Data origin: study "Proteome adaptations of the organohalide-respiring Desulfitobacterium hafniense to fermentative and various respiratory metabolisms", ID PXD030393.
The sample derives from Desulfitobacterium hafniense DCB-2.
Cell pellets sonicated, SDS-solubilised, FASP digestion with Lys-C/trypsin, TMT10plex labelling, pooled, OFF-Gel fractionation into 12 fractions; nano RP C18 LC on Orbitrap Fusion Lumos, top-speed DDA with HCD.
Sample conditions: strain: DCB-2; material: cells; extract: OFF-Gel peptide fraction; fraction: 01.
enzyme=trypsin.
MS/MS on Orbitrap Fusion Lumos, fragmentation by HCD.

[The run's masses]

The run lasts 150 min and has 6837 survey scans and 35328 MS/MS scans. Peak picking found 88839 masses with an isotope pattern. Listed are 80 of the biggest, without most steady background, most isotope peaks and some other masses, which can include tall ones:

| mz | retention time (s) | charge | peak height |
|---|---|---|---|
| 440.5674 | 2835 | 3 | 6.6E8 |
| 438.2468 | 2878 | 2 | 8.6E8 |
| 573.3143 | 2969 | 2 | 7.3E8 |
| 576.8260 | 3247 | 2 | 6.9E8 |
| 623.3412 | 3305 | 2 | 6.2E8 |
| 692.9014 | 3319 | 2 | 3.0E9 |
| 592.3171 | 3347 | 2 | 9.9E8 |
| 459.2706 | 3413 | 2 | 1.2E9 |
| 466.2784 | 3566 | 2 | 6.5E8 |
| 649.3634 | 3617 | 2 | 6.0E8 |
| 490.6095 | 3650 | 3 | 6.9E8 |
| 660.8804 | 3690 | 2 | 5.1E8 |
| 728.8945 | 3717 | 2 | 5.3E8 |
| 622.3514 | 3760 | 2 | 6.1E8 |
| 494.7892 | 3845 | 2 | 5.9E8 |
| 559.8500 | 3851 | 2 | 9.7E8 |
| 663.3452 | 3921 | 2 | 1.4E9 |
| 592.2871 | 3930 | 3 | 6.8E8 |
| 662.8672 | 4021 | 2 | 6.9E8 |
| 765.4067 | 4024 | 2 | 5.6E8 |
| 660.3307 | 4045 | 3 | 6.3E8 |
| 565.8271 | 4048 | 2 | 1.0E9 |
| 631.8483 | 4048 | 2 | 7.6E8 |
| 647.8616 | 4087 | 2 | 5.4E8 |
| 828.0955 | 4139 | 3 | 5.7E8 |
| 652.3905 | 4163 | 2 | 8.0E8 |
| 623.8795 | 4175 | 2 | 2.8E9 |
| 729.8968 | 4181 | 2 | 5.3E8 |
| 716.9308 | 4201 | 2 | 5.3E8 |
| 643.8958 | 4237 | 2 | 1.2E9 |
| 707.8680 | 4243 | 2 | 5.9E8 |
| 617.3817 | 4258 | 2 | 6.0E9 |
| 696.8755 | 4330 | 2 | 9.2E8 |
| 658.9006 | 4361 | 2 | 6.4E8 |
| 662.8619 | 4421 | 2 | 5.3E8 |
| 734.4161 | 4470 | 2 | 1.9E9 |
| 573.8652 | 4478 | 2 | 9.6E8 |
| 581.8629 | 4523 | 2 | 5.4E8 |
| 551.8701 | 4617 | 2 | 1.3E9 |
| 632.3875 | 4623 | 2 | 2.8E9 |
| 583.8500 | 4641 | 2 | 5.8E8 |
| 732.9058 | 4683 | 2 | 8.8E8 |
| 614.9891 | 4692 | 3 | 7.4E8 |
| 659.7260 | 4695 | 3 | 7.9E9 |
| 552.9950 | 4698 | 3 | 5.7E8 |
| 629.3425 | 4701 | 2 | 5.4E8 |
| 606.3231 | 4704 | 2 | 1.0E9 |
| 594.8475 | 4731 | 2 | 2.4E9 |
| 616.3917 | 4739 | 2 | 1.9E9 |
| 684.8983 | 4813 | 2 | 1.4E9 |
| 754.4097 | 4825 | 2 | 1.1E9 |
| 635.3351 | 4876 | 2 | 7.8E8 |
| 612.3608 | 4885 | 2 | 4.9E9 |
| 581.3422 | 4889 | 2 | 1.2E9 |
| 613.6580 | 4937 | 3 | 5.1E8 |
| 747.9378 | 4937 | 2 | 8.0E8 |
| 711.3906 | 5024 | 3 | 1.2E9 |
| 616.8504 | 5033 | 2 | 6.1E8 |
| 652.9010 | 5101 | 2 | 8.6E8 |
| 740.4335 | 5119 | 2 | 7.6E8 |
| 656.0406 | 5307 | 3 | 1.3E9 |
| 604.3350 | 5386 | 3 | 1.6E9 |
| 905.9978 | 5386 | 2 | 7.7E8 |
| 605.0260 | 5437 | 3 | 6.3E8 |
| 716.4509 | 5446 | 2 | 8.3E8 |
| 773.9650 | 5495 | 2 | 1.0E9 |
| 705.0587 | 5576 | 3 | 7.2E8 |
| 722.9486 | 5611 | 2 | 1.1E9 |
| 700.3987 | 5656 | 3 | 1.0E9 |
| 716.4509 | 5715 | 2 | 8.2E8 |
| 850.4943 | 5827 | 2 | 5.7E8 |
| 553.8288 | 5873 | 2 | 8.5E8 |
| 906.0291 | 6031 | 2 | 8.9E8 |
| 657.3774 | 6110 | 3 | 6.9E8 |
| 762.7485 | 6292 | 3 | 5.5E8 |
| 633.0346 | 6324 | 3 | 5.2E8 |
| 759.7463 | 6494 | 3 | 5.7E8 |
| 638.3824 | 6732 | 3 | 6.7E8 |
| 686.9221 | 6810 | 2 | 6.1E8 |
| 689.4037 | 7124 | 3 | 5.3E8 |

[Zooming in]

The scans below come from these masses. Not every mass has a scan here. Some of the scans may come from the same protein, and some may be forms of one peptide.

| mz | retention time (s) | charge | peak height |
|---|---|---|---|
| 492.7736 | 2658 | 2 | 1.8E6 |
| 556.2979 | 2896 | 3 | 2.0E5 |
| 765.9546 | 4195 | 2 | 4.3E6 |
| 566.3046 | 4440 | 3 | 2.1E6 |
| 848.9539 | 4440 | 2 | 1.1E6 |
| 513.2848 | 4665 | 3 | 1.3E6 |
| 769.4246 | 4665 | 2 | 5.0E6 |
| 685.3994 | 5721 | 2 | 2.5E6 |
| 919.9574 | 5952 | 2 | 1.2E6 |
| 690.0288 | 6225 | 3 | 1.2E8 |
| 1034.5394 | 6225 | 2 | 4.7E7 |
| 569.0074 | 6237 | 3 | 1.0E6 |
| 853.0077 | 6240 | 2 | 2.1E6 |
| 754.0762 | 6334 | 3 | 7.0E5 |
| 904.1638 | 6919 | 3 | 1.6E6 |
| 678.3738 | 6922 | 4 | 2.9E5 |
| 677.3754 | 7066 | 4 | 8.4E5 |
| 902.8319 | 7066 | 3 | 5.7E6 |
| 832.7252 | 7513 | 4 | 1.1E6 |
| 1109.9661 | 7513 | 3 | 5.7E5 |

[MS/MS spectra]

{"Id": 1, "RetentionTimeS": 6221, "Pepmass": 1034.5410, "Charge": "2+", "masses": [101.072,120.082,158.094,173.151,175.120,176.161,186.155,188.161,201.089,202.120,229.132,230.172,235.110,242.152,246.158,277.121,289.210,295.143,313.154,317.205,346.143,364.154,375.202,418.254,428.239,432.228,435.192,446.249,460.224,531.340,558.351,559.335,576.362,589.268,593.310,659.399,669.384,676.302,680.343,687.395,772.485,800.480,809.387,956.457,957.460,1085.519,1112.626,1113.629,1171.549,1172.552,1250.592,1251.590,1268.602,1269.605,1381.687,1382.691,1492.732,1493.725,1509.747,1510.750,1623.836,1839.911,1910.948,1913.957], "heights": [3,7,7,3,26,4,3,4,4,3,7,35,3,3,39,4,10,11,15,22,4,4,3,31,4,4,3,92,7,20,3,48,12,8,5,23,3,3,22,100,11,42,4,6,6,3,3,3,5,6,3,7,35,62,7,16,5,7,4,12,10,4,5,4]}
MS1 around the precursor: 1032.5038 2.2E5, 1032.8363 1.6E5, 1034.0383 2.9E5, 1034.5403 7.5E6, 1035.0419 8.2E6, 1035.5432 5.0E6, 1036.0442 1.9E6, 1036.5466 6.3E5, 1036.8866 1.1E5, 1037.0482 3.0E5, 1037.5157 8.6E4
Explained peaks: 687.40 (b4), 446.25 (b2), 559.34 (b3), 800.48 (b5), 246.16 (y2), 230.17 (intact tag), 1268.60 (y11), 418.25 (a2), 175.12 (y1), 659.40 (a4), 317.21 (b1), 680.34 (y6), 531.34 (a3), 313.15 (int. PSQ), 295.14 (int. PSQ-H2O), 772.49 (a5), 289.21 (a1), 589.27 (int. PSQFE), 1493.73 (y13-NH3 13C), 1381.69 (y12), 158.09 (y1-NH3), 460.22 (int. PSQF), 229.13 (y2-NH3), 120.08 (F immonium), 1172.55 (y10 13C), 957.46 (y8 13C), 956.46 (y8), 593.31 (y5), 1492.73 (y13-NH3), 1171.55 (y10), 428.24 (b2-H2O), 346.14 (int. FES-H2O), 809.39 (y7), 201.09 (int. AE), 1509.75 (y13), 277.12 (int. FE), 364.15 (int. FES), 242.15 (int. IQ), 676.30 (int. PSQFES), 1113.63 (b8 13C), 1112.63 (b8), 375.20 (y3), 235.11 (int. SF), 669.38 (b4-H2O), 1250.59 (y11-H2O), 101.07 (Q immonium), 435.19 (int. ESFA)
Best hit: (+229.16)-SEIQLPSQFESFAEAR, 95%
Source protein: 2-hydroxyglutaryl-CoA dehydratase D-component (Dhaf_3912, B8FSD9)

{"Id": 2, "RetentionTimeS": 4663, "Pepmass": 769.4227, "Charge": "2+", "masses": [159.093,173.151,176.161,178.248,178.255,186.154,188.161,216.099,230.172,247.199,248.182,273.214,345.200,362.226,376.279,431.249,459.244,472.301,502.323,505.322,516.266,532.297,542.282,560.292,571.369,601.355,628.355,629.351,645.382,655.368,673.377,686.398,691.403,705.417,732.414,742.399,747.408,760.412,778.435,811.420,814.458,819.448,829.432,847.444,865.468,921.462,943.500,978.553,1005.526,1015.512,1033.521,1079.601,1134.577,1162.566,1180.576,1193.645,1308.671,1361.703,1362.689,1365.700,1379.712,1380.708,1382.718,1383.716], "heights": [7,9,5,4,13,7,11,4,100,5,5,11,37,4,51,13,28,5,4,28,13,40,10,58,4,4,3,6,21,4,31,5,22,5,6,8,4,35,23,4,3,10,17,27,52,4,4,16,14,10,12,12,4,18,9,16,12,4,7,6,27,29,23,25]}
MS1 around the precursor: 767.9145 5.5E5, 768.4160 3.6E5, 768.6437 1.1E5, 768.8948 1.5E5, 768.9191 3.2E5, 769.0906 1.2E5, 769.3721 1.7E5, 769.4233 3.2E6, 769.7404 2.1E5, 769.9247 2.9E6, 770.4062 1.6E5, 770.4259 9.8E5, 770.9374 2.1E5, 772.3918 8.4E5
Explained peaks: 230.17 (intact tag), 560.29 (b3), 865.47 (y5), 376.28 (y1), 532.30 (a3), 345.20 (b1), 760.41 (b5), 673.38 (b4), 459.24 (b2), 505.32 (y2), 847.44 (b6), 778.44 (y4), 691.40 (y3), 645.38 (a4), 1162.57 (b8), 829.43 (b6-H2O), 1193.65 (y8), 978.55 (y6), 1005.53 (a7), 431.25 (a2), 1033.52 (b7), 1079.60 (y7), 819.45 (a6), 542.28 (b3-H2O), 1015.51 (b7-H2O), 742.40 (b5-H2O), 159.09 (W immonium), 732.41 (a5), 216.10 (int. NT), 655.37 (b4-H2O), 1134.58 (a8)
Best hit: (+229.16)-DNTISSWEK(+229.16), 99%
Source protein: Transcriptional regulator, XRE family (Dhaf_1407, B8FNT8)

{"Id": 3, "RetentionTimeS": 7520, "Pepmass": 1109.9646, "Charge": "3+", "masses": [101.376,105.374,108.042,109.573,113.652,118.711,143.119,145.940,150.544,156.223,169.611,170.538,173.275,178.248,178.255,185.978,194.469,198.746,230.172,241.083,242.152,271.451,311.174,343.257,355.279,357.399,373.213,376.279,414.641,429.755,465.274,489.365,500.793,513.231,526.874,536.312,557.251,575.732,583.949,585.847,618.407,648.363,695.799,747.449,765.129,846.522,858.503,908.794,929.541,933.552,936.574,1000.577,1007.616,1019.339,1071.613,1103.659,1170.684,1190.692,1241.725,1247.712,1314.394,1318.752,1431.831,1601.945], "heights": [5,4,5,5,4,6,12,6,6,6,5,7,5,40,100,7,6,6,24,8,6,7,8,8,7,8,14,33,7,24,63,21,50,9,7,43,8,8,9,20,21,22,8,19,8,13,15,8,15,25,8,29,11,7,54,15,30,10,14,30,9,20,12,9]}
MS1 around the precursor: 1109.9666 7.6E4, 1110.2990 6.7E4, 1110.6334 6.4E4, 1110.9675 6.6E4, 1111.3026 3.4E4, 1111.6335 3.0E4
Explained peaks: 1071.61 (b9), 376.28 (y1), 1247.71 (y10), 1170.68 (b10), 1000.58 (b8), 933.55 (y6), 230.17 (intact tag), 648.36 (b4), 618.41 (y3), 489.37 (y2), 1318.75 (y11), 747.45 (y4), 929.54 (b7), 1103.66 (y8), 858.50 (b6), 1241.73 (b11), 846.52 (y5), 1431.83 (y12), 1007.62 (b9-CH4SO), 1190.69 (y9), 1601.95 (y14), 343.26 (b1), 936.57 (b8-CH4SO), 242.15 (int. AAV)
Best hit: (+229.16)-ISM(+15.99)APLAAAVAEEGGIGLIAGSGLSVEELK(+229.16), 99%
Source protein: Probable nitronate monooxygenase (Dhaf_3815, B8FRS1)

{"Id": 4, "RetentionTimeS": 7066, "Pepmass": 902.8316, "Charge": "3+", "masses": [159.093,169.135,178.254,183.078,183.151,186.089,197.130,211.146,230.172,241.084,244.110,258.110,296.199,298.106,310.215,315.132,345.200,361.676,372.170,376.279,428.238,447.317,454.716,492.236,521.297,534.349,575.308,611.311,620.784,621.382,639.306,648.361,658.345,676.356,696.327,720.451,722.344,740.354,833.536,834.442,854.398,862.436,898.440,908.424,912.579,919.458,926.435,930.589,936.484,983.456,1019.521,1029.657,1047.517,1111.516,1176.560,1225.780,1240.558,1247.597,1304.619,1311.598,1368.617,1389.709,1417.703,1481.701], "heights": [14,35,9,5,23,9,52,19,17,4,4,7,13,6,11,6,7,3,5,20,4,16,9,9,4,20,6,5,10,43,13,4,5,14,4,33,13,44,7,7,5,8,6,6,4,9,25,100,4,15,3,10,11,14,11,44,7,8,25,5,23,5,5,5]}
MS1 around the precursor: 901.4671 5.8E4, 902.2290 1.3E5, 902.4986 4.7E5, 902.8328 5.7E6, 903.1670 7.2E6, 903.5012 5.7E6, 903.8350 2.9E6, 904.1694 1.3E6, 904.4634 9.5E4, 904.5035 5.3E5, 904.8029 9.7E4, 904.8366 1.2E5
Explained peaks: 930.59 (y7), 197.13 (int. PV), 1225.78 (y10), 740.35 (b4), 621.38 (y4), 169.14 (int. PV-CO), 720.45 (y5), 1304.62 (b10-CH4SO), 926.44 (b5), 1368.62 (b10), 183.15 (int. IP-CO), 376.28 (y1), 534.35 (y3), 211.15 (int. IP), 230.17 (intact tag), 447.32 (y2), 983.46 (b6), 1111.52 (b7), 676.36 (b4-CH4SO), 159.09 (W immonium), 639.31 (b3), 722.34 (b4-H2O), 296.20 (int. PVV), 1176.56 (b8-CH4SO), 310.22 (int. IPV), 1047.52 (b7-CH4SO), 1029.66 (y8), 492.24 (b2), 919.46 (b6-CH4SO), 186.09 (int. GQ), 862.44 (b5-CH4SO), 1247.60 (b9-CH4SO), 258.11 (int. QE), 833.54 (y6), 1240.56 (b8), 345.20 (b1), 908.42 (b5-H2O), 575.31 (b3-CH4SO), 898.44 (a5), 315.13 (int. GQE), 611.31 (a3), 1417.70 (b11-CH4SO), 1311.60 (b9), 1481.70 (b11), 372.17 (int. WGQ), 912.58 (y7-H2O), 428.24 (b2-CH4SO), 244.11 (int. WG)
Best hit: (+229.16)-DM(+15.99)FTWGQEAGIPVVPIVSSAK(+229.16), 99%
Source protein: Probable nitronate monooxygenase (Dhaf_3815, B8FRS1)

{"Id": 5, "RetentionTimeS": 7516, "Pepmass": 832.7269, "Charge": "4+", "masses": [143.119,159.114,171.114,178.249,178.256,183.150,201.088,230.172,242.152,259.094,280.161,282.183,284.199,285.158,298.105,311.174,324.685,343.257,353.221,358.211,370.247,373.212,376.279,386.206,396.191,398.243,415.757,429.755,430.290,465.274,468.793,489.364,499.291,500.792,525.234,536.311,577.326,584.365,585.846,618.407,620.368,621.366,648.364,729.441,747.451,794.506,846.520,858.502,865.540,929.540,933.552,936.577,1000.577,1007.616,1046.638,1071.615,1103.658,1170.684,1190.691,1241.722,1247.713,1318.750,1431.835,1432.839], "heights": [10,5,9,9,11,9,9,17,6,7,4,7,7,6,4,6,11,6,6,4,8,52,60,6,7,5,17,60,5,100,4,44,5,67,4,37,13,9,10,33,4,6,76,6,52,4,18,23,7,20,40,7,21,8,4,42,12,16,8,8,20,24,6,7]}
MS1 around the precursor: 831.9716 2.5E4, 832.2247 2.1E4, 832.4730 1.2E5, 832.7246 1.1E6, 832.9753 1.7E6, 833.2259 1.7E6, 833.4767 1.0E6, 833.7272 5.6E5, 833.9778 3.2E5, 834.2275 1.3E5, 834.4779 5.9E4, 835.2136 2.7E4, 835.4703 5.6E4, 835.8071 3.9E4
The same neutral mass as scan 3, in a different charge state and at about the same time. The peaks in common include scan 3's y4, y5, y6, y8, y9, y10, y11 and y12.
Explained peaks: 648.36 (b4), 376.28 (y1), 747.45 (y4), 489.36 (y2), 1071.62 (b9), 933.55 (y6), 618.41 (y3), 1318.75 (y11), 858.50 (b6), 1000.58 (b8), 929.54 (b7), 1247.71 (y10), 846.52 (y5), 230.17 (intact tag), 1170.68 (b10), 577.33 (b3), 1103.66 (y8), 143.12 (int. AV-CO), 584.37 (b4-CH4SO), 201.09 (int. AE), 171.11 (int. AV), 1190.69 (y9), 1007.62 (b9-CH4SO), 1241.72 (b11), 1432.84 (y12 13C), 284.20 (int. IGL), 282.18 (int. APL), 936.58 (b8-CH4SO), 259.09 (int. EE), 865.54 (b7-CH4SO), 343.26 (b1), 353.22 (int. APLA), 285.16 (int. GGIG), 242.15 (int. AAV), 1431.84 (y12), 729.44 (y4-H2O), 430.29 (b2), 1046.64 (y7), 620.37 (a4), 794.51 (b6-CH4SO)
Best hit: (+229.16)-ISM(+15.99)APLAAAVAEEGGIGLIAGSGLSVEELK(+229.16), 99%
Source protein: Probable nitronate monooxygenase (Dhaf_3815, B8FRS1)

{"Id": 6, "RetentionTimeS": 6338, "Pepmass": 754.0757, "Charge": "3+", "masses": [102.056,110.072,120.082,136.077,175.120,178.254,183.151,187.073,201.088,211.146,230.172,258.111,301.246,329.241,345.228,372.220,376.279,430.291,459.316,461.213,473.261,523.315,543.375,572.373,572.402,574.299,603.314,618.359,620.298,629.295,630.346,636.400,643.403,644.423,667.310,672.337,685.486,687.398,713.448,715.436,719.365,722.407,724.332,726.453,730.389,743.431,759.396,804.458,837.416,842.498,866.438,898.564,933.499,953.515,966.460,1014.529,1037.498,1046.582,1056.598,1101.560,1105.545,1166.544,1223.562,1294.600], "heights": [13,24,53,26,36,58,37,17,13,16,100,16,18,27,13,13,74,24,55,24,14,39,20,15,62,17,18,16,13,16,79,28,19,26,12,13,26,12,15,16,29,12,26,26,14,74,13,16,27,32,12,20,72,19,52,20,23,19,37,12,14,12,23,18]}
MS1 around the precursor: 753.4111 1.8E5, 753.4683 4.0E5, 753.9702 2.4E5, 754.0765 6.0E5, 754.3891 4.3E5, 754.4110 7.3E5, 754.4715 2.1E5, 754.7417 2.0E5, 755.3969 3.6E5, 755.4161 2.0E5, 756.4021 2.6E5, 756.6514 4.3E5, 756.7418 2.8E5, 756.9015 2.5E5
Explained peaks: 230.17 (intact tag), 630.35 (b4), 743.43 (b5), 120.08 (F immonium), 1056.60 (b8), 175.12 (y1), 842.50 (b6), 461.21 (y4), 574.30 (y5), 715.44 (a5), 1105.55 (y10), 730.39 (y7), 759.40 (y14^2)
Best hit: (+229.16)-TNGQIVVDVFNNGVLGNDR, 99%
Source protein: TRAP dicarboxylate transporter, DctP subunit (Dhaf_4633, B8FXN3)

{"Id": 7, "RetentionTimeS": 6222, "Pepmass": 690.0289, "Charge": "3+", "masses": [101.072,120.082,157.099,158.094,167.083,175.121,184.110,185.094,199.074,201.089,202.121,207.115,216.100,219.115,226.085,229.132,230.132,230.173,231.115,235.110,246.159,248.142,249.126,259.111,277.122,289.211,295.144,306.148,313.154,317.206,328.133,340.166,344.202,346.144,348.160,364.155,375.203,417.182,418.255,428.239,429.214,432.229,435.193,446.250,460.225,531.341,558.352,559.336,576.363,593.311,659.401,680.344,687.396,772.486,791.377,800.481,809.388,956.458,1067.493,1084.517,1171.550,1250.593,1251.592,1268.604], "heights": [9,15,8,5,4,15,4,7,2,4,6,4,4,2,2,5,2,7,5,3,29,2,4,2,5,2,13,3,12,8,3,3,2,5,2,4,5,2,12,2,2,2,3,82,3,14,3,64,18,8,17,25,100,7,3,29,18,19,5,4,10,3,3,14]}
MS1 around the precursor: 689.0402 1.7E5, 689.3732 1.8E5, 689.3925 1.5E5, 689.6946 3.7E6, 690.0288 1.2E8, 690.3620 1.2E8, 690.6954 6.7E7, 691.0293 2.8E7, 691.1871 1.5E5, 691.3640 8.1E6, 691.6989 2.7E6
The same neutral mass as scan 1, at another charge and at about the same time. The peaks in common include that scan's y2, y3, y5, y6, y7, y8, y10 and y11.
Explained peaks: 687.40 (b4), 446.25 (b2), 559.34 (b3), 246.16 (y2), 800.48 (b5), 680.34 (y6), 956.46 (y8), 809.39 (y7), 659.40 (a4), 175.12 (y1), 120.08 (F immonium), 531.34 (a3), 1268.60 (y11), 295.14 (int. PSQ-H2O), 313.15 (int. PSQ), 418.26 (a2), 1171.55 (y10), 101.07 (Q immonium), 593.31 (y5), 317.21 (b1), 157.10 (int. PS-CO), 772.49 (a5), 185.09 (int. PS), 230.17 (intact tag), 1067.49 (y9-NH3), 346.14 (int. FES-H2O), 229.13 (y2-NH3), 375.20 (y3), 277.12 (int. FE), 158.09 (y1-NH3), 216.10 (int. SQ), 1084.52 (y9), 364.16 (int. FES), 207.12 (int. SF-CO), 201.09 (int. AE), 167.08 (int. PS-H2O), 249.13 (int. FE-CO), 791.38 (y7-H2O), 235.11 (int. SF), 306.15 (int. SFA), 1251.59 (y11-H2O 13C), 460.23 (int. PSQF), 435.19 (int. ESFA), 1250.59 (y11-H2O), 259.11 (int. FE-H2O), 429.21 (y4-NH3), 289.21 (a1), 348.16 (int. FAE), 428.24 (b2-H2O), 219.12 (int. FA)
Best hit: (+229.16)-SEIQLPSQFESFAEAR, 99%
Source protein: 2-hydroxyglutaryl-CoA dehydratase D-component (Dhaf_3912, B8FSD9)

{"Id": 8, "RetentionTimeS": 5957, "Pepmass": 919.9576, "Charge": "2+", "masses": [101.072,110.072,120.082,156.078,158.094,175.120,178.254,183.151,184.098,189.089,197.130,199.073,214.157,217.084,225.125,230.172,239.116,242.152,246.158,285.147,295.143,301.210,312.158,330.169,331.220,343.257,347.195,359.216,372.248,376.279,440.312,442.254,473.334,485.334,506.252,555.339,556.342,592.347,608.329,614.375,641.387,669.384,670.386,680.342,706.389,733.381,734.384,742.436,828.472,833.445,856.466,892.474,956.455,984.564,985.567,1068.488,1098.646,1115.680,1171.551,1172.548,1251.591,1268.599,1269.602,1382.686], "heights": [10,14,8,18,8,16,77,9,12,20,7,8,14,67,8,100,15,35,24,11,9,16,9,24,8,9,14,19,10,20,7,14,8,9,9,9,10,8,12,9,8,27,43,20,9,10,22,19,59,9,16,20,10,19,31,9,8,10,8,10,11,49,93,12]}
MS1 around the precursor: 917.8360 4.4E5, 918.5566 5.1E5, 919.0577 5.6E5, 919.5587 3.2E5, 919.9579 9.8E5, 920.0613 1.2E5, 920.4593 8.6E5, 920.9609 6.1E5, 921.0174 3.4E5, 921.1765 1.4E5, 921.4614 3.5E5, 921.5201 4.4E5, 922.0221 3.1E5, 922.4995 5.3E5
Against scan 7, this peptide measures about 229.16 Da lighter. The peaks in common include that scan's y1, y2, y6, y8, y10 and y11. Shifted by that mass: scan 7's b2 to 217.08, b3 to 330.17.
Explained peaks: 217.08 (b2), 1268.60 (y11), 330.17 (b3), 246.16 (y2), 189.09 (a2), 680.34 (y6), 175.12 (y1), 101.07 (Q immonium), 1172.55 (y10 13C), 956.46 (y8), 312.16 (b3-H2O), 158.09 (y1-NH3), 1171.55 (y10), 120.08 (F immonium), 199.07 (b2-H2O)
Best hit: SEIQLPSQFESFAEAR, 99%
Source protein: 2-hydroxyglutaryl-CoA dehydratase D-component (Dhaf_3912, B8FSD9)

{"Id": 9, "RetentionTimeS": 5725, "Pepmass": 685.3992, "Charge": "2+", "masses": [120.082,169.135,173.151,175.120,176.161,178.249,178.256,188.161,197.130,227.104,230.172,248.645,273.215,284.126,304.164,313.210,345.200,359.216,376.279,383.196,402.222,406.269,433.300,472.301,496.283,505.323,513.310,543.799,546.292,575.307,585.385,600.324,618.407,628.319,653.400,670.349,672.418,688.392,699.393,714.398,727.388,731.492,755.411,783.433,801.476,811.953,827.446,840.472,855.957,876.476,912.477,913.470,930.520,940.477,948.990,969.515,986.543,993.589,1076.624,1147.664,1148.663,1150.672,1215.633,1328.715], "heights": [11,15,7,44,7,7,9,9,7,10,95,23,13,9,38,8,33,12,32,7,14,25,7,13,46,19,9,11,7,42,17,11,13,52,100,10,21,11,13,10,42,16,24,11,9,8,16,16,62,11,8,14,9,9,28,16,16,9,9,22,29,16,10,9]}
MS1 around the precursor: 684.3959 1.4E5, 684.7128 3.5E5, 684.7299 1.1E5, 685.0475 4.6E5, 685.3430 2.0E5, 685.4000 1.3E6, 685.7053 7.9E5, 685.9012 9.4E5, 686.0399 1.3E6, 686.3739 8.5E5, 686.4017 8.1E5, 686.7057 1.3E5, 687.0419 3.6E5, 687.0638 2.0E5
Explained peaks: 653.40 (precursor-CH4SO^2), 230.17 (intact tag), 496.28 (a2), 575.31 (b3-CH4SO), 376.28 (y1), 505.32 (y2), 731.49 (y4), 618.41 (y3), 688.39 (b4-CH4SO), 120.08 (F immonium), 930.52 (b6-CH4SO), 993.59 (y6), 801.48 (b5-CH4SO)
Best hit: (+229.16)-M(+15.99)FDLLEK(+229.16), 90%
Source protein: Uncharacterized protein (Dhaf_4448, B8FVQ1)

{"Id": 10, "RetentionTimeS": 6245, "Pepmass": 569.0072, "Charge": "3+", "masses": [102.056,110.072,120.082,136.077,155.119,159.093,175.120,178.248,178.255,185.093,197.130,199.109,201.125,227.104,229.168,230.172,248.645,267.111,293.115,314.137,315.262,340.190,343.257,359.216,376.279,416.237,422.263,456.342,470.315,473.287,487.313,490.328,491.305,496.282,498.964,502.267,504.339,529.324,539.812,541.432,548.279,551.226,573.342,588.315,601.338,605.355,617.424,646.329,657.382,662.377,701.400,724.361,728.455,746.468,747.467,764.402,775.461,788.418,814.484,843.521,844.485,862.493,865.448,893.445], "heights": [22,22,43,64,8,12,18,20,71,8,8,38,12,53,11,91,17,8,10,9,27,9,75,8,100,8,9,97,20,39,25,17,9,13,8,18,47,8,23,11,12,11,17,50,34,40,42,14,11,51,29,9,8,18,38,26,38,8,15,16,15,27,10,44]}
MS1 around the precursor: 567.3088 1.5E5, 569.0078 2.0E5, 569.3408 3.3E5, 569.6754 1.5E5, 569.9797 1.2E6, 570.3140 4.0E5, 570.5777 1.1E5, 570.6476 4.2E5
Explained peaks: 376.28 (y1), 230.17 (intact tag), 343.26 (b1), 662.38 (b4), 504.34 (y2), 120.08 (F immonium), 617.42 (y3), 605.36 (b3), 775.46 (b5), 747.47 (a5), 315.26 (a1), 862.49 (b6), 487.31 (y2-NH3), 102.06 (E immonium), 746.47 (y4), 490.33 (b2), 843.52 (y5), 844.49 (b6-H2O), 340.19 (int. PEL), 314.14 (int. SPE), 422.26 (y5^2), 728.46 (y4-H2O)
Best hit: (+229.16)-IFDGLSPELQK(+229.16), 99%
Source protein: TRAP dicarboxylate transporter, DctP subunit (Dhaf_4633, B8FXN3)
Probable second peptide in the scan: (+229.16)-SEGVYELIDGLQR, 3+, precursor 569.98. Ions: 175.12 (y1), 473.29 (y4), 588.32 (y5), 701.40 (y6), 814.48 (y7)

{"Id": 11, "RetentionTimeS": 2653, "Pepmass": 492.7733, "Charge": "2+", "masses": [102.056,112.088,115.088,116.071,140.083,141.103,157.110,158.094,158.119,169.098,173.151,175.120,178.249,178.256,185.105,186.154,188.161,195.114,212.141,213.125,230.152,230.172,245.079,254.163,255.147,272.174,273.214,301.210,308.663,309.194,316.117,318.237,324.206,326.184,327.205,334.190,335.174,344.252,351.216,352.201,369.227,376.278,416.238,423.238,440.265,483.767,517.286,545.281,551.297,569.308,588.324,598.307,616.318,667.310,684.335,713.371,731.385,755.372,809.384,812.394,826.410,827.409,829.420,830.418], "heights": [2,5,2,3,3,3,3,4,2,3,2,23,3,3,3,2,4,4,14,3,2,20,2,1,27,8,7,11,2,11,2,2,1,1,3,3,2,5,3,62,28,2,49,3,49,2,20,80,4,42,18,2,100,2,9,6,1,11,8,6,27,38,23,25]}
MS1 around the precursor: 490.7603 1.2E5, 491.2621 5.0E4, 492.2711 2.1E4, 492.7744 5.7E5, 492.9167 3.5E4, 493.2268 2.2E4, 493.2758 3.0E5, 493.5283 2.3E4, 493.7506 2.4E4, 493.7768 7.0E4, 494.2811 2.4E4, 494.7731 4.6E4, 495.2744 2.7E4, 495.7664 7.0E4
Explained peaks: 616.32 (b4), 545.28 (b3), 352.20 (y3-NH3), 416.24 (b2), 440.27 (y4), 569.31 (y5), 369.23 (y3), 255.15 (y2-NH3), 175.12 (y1), 230.17 (intact tag), 517.29 (a3), 588.32 (a4), 301.21 (b1), 684.34 (y6), 272.17 (y2), 273.21 (a1), 713.37 (b5), 112.09 (R-NH3 immonium), 551.30 (y5-H2O), 158.09 (y1-NH3), 195.11 (int. PP), 423.24 (y4-NH3), 141.10 (int. AP-CO), 351.22 (y3-H2O), 157.11 (y1-H2O), 169.10 (int. AP), 102.06 (E immonium), 598.31 (b4-H2O), 483.77 (precursor-H2O^2), 316.12 (int. DEA), 667.31 (y6-NH3), 245.08 (int. DE), 254.16 (y2-H2O)
Best hit: (+229.16)-ADEAPPR, 99%
Source protein: Mycothiol-dependent maleylpyruvate isomerase metal-binding domain-containing protein (Dhaf_4594, B8FWU7)

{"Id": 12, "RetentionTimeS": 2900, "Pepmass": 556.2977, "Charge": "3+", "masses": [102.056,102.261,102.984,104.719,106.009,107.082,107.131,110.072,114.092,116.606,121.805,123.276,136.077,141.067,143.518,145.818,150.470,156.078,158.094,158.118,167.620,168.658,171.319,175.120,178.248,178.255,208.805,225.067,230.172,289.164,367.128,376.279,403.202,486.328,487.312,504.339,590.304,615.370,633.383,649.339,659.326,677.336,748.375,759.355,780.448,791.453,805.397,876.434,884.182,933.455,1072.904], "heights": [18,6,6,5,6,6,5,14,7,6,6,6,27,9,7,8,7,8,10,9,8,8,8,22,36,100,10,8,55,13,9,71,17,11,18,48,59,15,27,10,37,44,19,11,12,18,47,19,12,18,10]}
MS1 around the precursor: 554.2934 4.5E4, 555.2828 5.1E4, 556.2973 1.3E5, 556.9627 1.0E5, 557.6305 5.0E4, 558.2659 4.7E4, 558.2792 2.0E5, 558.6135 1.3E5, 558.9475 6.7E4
Explained peaks: 376.28 (y1), 590.30 (b4), 230.17 (intact tag), 504.34 (y2), 805.40 (b7), 677.34 (b5), 659.33 (b5-H2O), 633.38 (y3), 748.38 (b6), 876.43 (b8), 791.45 (y5), 102.06 (E immonium), 933.46 (b9), 487.31 (y2-NH3), 615.37 (y3-H2O), 486.33 (y2-H2O), 649.34 (a5)
Best hit: (+229.16)-ASSDSAGAGTEQK(+229.16), 99%
Source protein: TRAP dicarboxylate transporter, DctP subunit (Dhaf_4633, B8FXN3)

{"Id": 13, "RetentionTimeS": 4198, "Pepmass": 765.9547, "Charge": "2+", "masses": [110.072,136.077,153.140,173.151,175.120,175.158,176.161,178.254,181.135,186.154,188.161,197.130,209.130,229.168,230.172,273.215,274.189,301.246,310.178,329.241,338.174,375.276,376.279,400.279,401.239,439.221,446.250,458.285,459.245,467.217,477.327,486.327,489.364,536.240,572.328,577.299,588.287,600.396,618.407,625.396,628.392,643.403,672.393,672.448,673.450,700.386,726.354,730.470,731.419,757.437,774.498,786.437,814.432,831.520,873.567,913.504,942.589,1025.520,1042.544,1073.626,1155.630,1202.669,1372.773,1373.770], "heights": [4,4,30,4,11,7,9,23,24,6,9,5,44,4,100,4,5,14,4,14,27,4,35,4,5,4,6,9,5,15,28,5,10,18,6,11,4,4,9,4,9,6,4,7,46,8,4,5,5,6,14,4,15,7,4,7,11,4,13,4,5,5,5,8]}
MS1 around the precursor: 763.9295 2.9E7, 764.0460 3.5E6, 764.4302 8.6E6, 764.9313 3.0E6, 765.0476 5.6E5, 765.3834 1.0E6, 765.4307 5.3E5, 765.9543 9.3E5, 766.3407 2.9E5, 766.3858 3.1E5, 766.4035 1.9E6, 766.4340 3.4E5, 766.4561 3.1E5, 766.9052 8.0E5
Explained peaks: 230.17 (intact tag), 376.28 (y1), 814.43 (b5), 301.25 (a1), 329.24 (b1), 1042.54 (b7), 489.36 (y2), 618.41 (y3), 458.29 (b2), 700.39 (b4), 913.50 (b6), 831.52 (y5), 572.33 (b3), 757.44 (precursor-NH3^2), 1155.63 (b8), 1202.67 (y8), 786.44 (a5), 672.39 (a4), 1025.52 (b7-NH3), 600.40 (y3-H2O), 1073.63 (y7)
Best hit: (+229.16)-VENQNVEIK(+229.16), 99%
Source protein: Uncharacterized protein (Dhaf_4448, B8FVQ1)

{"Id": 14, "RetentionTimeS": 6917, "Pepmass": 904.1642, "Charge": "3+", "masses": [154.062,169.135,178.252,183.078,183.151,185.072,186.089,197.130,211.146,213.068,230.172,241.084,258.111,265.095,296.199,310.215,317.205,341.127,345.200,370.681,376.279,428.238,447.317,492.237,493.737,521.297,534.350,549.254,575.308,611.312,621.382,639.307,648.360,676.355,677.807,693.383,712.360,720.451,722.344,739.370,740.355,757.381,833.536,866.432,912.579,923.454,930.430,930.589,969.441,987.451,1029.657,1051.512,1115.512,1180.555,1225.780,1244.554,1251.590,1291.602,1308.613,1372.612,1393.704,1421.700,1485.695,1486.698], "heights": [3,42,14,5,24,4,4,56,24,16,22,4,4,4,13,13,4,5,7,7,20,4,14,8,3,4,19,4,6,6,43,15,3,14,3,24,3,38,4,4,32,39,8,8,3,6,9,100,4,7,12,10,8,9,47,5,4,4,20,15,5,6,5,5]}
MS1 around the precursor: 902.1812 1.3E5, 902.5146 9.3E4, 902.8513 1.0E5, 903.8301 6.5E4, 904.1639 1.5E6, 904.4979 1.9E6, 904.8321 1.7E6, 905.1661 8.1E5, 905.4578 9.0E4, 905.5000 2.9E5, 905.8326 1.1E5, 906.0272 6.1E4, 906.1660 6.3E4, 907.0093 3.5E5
Against scan 4, this peptide measures about 4.00 Da heavier. Recurring here: scan 4's y2, y3, y4, y5, y6, y7, y8 and y10. Moved by the same mass: scan 4's b5 to 930.43, b6 to 987.45, b7 to 1115.51, b8 to 1244.55, b10 to 1372.61.
Explained peaks: 930.59 (y7), 197.13 (int. PV), 1225.78 (y10), 621.38 (y4), 169.14 (int. PV-CO), 720.45 (y5), 740.36 (b4), 211.15 (int. IP), 183.15 (int. IP-CO), 230.17 (intact tag), 1308.61 (b10-CH4SO), 376.28 (y1), 534.35 (y3), 1372.61 (b10), 639.31 (b3), 447.32 (y2), 676.36 (b4-CH4SO), 296.20 (int. PVV), 310.22 (int. IPV), 1029.66 (y8), 1051.51 (b7-CH4SO), 1180.56 (b8-CH4SO), 930.43 (b5), 492.24 (b2), 1115.51 (b7), 866.43 (b5-CH4SO), 833.54 (y6), 345.20 (b1), 987.45 (b6), 575.31 (b3-CH4SO), 611.31 (a3), 1421.70 (b11-CH4SO), 923.45 (b6-CH4SO), 1244.55 (b8), 1486.70 (b11 13C), 1485.70 (b11), 317.21 (a1), 186.09 (int. GQ), 258.11 (int. QE), 969.44 (b6-H2O), 722.34 (b4-H2O), 428.24 (b2-CH4SO), 1251.59 (b9-CH4SO), 712.36 (a4), 912.58 (y7-H2O)
Best hit: (+229.16)-DM(+15.99)FTW(+3.99)GQEAGIPVVPIVSSAK(+229.16), 90%
Source protein: Probable nitronate monooxygenase (Dhaf_3815, B8FRS1)

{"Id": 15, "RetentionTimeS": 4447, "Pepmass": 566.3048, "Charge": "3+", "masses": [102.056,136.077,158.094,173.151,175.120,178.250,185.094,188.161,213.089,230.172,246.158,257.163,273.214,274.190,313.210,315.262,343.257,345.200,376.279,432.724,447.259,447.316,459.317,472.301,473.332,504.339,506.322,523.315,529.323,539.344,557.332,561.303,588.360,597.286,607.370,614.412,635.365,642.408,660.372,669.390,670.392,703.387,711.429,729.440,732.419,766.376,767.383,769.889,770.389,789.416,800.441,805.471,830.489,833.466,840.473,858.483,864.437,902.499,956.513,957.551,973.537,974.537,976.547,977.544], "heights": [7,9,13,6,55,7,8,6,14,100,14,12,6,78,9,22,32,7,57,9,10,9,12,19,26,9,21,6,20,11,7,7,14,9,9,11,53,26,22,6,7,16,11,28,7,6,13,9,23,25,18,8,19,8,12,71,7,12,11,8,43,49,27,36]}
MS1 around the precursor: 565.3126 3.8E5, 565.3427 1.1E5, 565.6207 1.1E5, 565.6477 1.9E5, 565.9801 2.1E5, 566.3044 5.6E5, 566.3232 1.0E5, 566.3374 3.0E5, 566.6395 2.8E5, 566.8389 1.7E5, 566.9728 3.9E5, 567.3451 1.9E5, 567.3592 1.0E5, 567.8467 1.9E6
Explained peaks: 230.17 (intact tag), 376.28 (y1), 635.37 (b3), 343.26 (b1), 315.26 (a1), 506.32 (b2), 800.44 (y5-CH4SO), 703.39 (y4-CH4SO), 588.36 (y3-CH4SO), 767.38 (y4), 459.32 (y2-CH4SO), 136.08 (Y immonium), 607.37 (a3), 432.72 (y5^2), 805.47 (a5), 833.47 (b5), 732.42 (b4), 102.06 (E immonium), 864.44 (y5), 523.32 (y2)
Best hit: (+229.16)-IYEPTPDEM(+15.99)K(+229.16), 99%
Source protein: TRAP dicarboxylate transporter, DctP subunit (Dhaf_4633, B8FXN3)
Probable second peptide in the scan: (+229.16)-IEGISEVR, 2+, precursor 566.34. Ions: 175.12 (y1), 274.19 (y2), 472.30 (b2), 529.32 (b3), 642.41 (b4), 660.37 (y6), 729.44 (b5), 789.42 (y7), 858.48 (b6), 957.55 (b7)

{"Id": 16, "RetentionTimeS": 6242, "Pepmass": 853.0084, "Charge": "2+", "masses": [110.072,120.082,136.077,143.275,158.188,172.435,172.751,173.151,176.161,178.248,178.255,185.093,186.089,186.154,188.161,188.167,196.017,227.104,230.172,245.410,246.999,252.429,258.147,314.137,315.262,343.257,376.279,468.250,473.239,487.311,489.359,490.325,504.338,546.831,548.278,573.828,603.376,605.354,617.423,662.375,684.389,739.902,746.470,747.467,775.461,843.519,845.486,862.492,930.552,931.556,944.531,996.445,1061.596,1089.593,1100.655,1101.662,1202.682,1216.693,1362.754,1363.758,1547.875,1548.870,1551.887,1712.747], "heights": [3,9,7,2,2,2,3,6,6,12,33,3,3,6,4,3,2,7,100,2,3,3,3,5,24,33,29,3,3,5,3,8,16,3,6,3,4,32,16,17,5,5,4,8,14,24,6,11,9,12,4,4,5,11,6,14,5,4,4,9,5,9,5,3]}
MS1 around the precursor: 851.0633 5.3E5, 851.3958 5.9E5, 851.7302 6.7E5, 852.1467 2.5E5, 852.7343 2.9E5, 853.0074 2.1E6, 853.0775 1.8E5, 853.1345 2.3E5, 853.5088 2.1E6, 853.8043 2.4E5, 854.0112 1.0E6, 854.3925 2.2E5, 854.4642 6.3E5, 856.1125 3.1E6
Same neutral mass as scan 10, at another charge and at about the same time. Shared peaks include that scan's b4, b5, b6, y1, y2, y3, y4 and y5.
Explained peaks: 230.17 (intact tag), 343.26 (b1), 605.35 (b3), 376.28 (y1), 315.26 (a1), 843.52 (y5), 662.38 (b4), 504.34 (y2), 617.42 (y3), 775.46 (b5), 862.49 (b6), 120.08 (F immonium), 930.55 (y6), 490.33 (b2), 747.47 (a5), 227.10 (int. PE), 1100.66 (y8), 314.14 (int. SPE), 487.31 (y2-NH3), 746.47 (y4), 1362.75 (y10), 258.15 (int. GLS), 468.25 (int. PELQ), 185.09 (int. SP)
Best hit: (+229.16)-IFDGLSPELQK(+229.16), 99%
Source protein: TRAP dicarboxylate transporter, DctP subunit (Dhaf_4633, B8FXN3)

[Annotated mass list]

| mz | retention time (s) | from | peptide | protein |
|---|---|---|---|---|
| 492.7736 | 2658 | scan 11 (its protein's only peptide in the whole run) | (+229.16)-ADEAPPR | Mycothiol-dependent maleylpyruvate isomerase metal-binding domain-containing protein (B8FWU7) (rests on one peptide) |
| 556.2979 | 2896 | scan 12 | (+229.16)-ASSDSAGAGTEQK(+229.16) | TRAP dicarboxylate transporter, DctP subunit (B8FXN3) |
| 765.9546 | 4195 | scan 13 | (+229.16)-VENQNVEIK(+229.16) | Uncharacterized protein (B8FVQ1) |
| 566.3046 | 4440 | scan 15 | (+229.16)-IYEPTPDEM(+15.99)K(+229.16) | TRAP dicarboxylate transporter, DctP subunit (B8FXN3) |
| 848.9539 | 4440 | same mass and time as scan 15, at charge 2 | (+229.16)-IYEPTPDEM(+15.99)K(+229.16) | TRAP dicarboxylate transporter, DctP subunit (B8FXN3) |
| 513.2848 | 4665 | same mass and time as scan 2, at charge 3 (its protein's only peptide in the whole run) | (+229.16)-DNTISSWEK(+229.16) | Transcriptional regulator, XRE family (B8FNT8) (rests on one peptide) |
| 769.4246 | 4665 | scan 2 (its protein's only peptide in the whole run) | (+229.16)-DNTISSWEK(+229.16) | Transcriptional regulator, XRE family (B8FNT8) (rests on one peptide) |
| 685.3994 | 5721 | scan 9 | (+229.16)-M(+15.99)FDLLEK(+229.16) | Uncharacterized protein (B8FVQ1) |
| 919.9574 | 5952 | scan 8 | SEIQLPSQFESFAEAR | 2-hydroxyglutaryl-CoA dehydratase D-component (B8FSD9) |
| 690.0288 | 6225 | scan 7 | (+229.16)-SEIQLPSQFESFAEAR | 2-hydroxyglutaryl-CoA dehydratase D-component (B8FSD9) |
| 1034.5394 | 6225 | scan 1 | (+229.16)-SEIQLPSQFESFAEAR | 2-hydroxyglutaryl-CoA dehydratase D-component (B8FSD9) |
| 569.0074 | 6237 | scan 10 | (+229.16)-IFDGLSPELQK(+229.16) | TRAP dicarboxylate transporter, DctP subunit (B8FXN3) |
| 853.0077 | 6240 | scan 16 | (+229.16)-IFDGLSPELQK(+229.16) | TRAP dicarboxylate transporter, DctP subunit (B8FXN3) |
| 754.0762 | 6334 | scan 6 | (+229.16)-TNGQIVVDVFNNGVLGNDR | TRAP dicarboxylate transporter, DctP subunit (B8FXN3) |
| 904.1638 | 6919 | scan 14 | (+229.16)-DM(+15.99)FTW(+3.99)GQEAGIPVVPIVSSAK(+229.16) | Probable nitronate monooxygenase (B8FRS1) |
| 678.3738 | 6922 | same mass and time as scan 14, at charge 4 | (+229.16)-DM(+15.99)FTW(+3.99)GQEAGIPVVPIVSSAK(+229.16) | Probable nitronate monooxygenase (B8FRS1) |
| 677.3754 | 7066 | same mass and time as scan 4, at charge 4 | (+229.16)-DM(+15.99)FTWGQEAGIPVVPIVSSAK(+229.16) | Probable nitronate monooxygenase (B8FRS1) |
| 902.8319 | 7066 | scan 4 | (+229.16)-DM(+15.99)FTWGQEAGIPVVPIVSSAK(+229.16) | Probable nitronate monooxygenase (B8FRS1) |
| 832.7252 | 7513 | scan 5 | (+229.16)-ISM(+15.99)APLAAAVAEEGGIGLIAGSGLSVEELK(+229.16) | Probable nitronate monooxygenase (B8FRS1) |
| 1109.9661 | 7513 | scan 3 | (+229.16)-ISM(+15.99)APLAAAVAEEGGIGLIAGSGLSVEELK(+229.16) | Probable nitronate monooxygenase (B8FRS1) |

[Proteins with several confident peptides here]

- Scans 3, 4, 5 and 14: 2 peptides of Probable nitronate monooxygenase (Dhaf_3815, B8FRS1). These scans cover residues 26-55 and 104-124 of its 314 residues.
- Scans 6, 10, 12, 15 and 16: 4 peptides of TRAP dicarboxylate transporter, DctP subunit (Dhaf_4633, B8FXN3). These scans cover residues 28-40, 71-89, 260-270 and 305-314 of its 354 residues.
- Scans 9 and 13: 2 peptides of Uncharacterized protein (Dhaf_4448, B8FVQ1). These scans cover residues 5-11 and 95-103 of its 109 residues.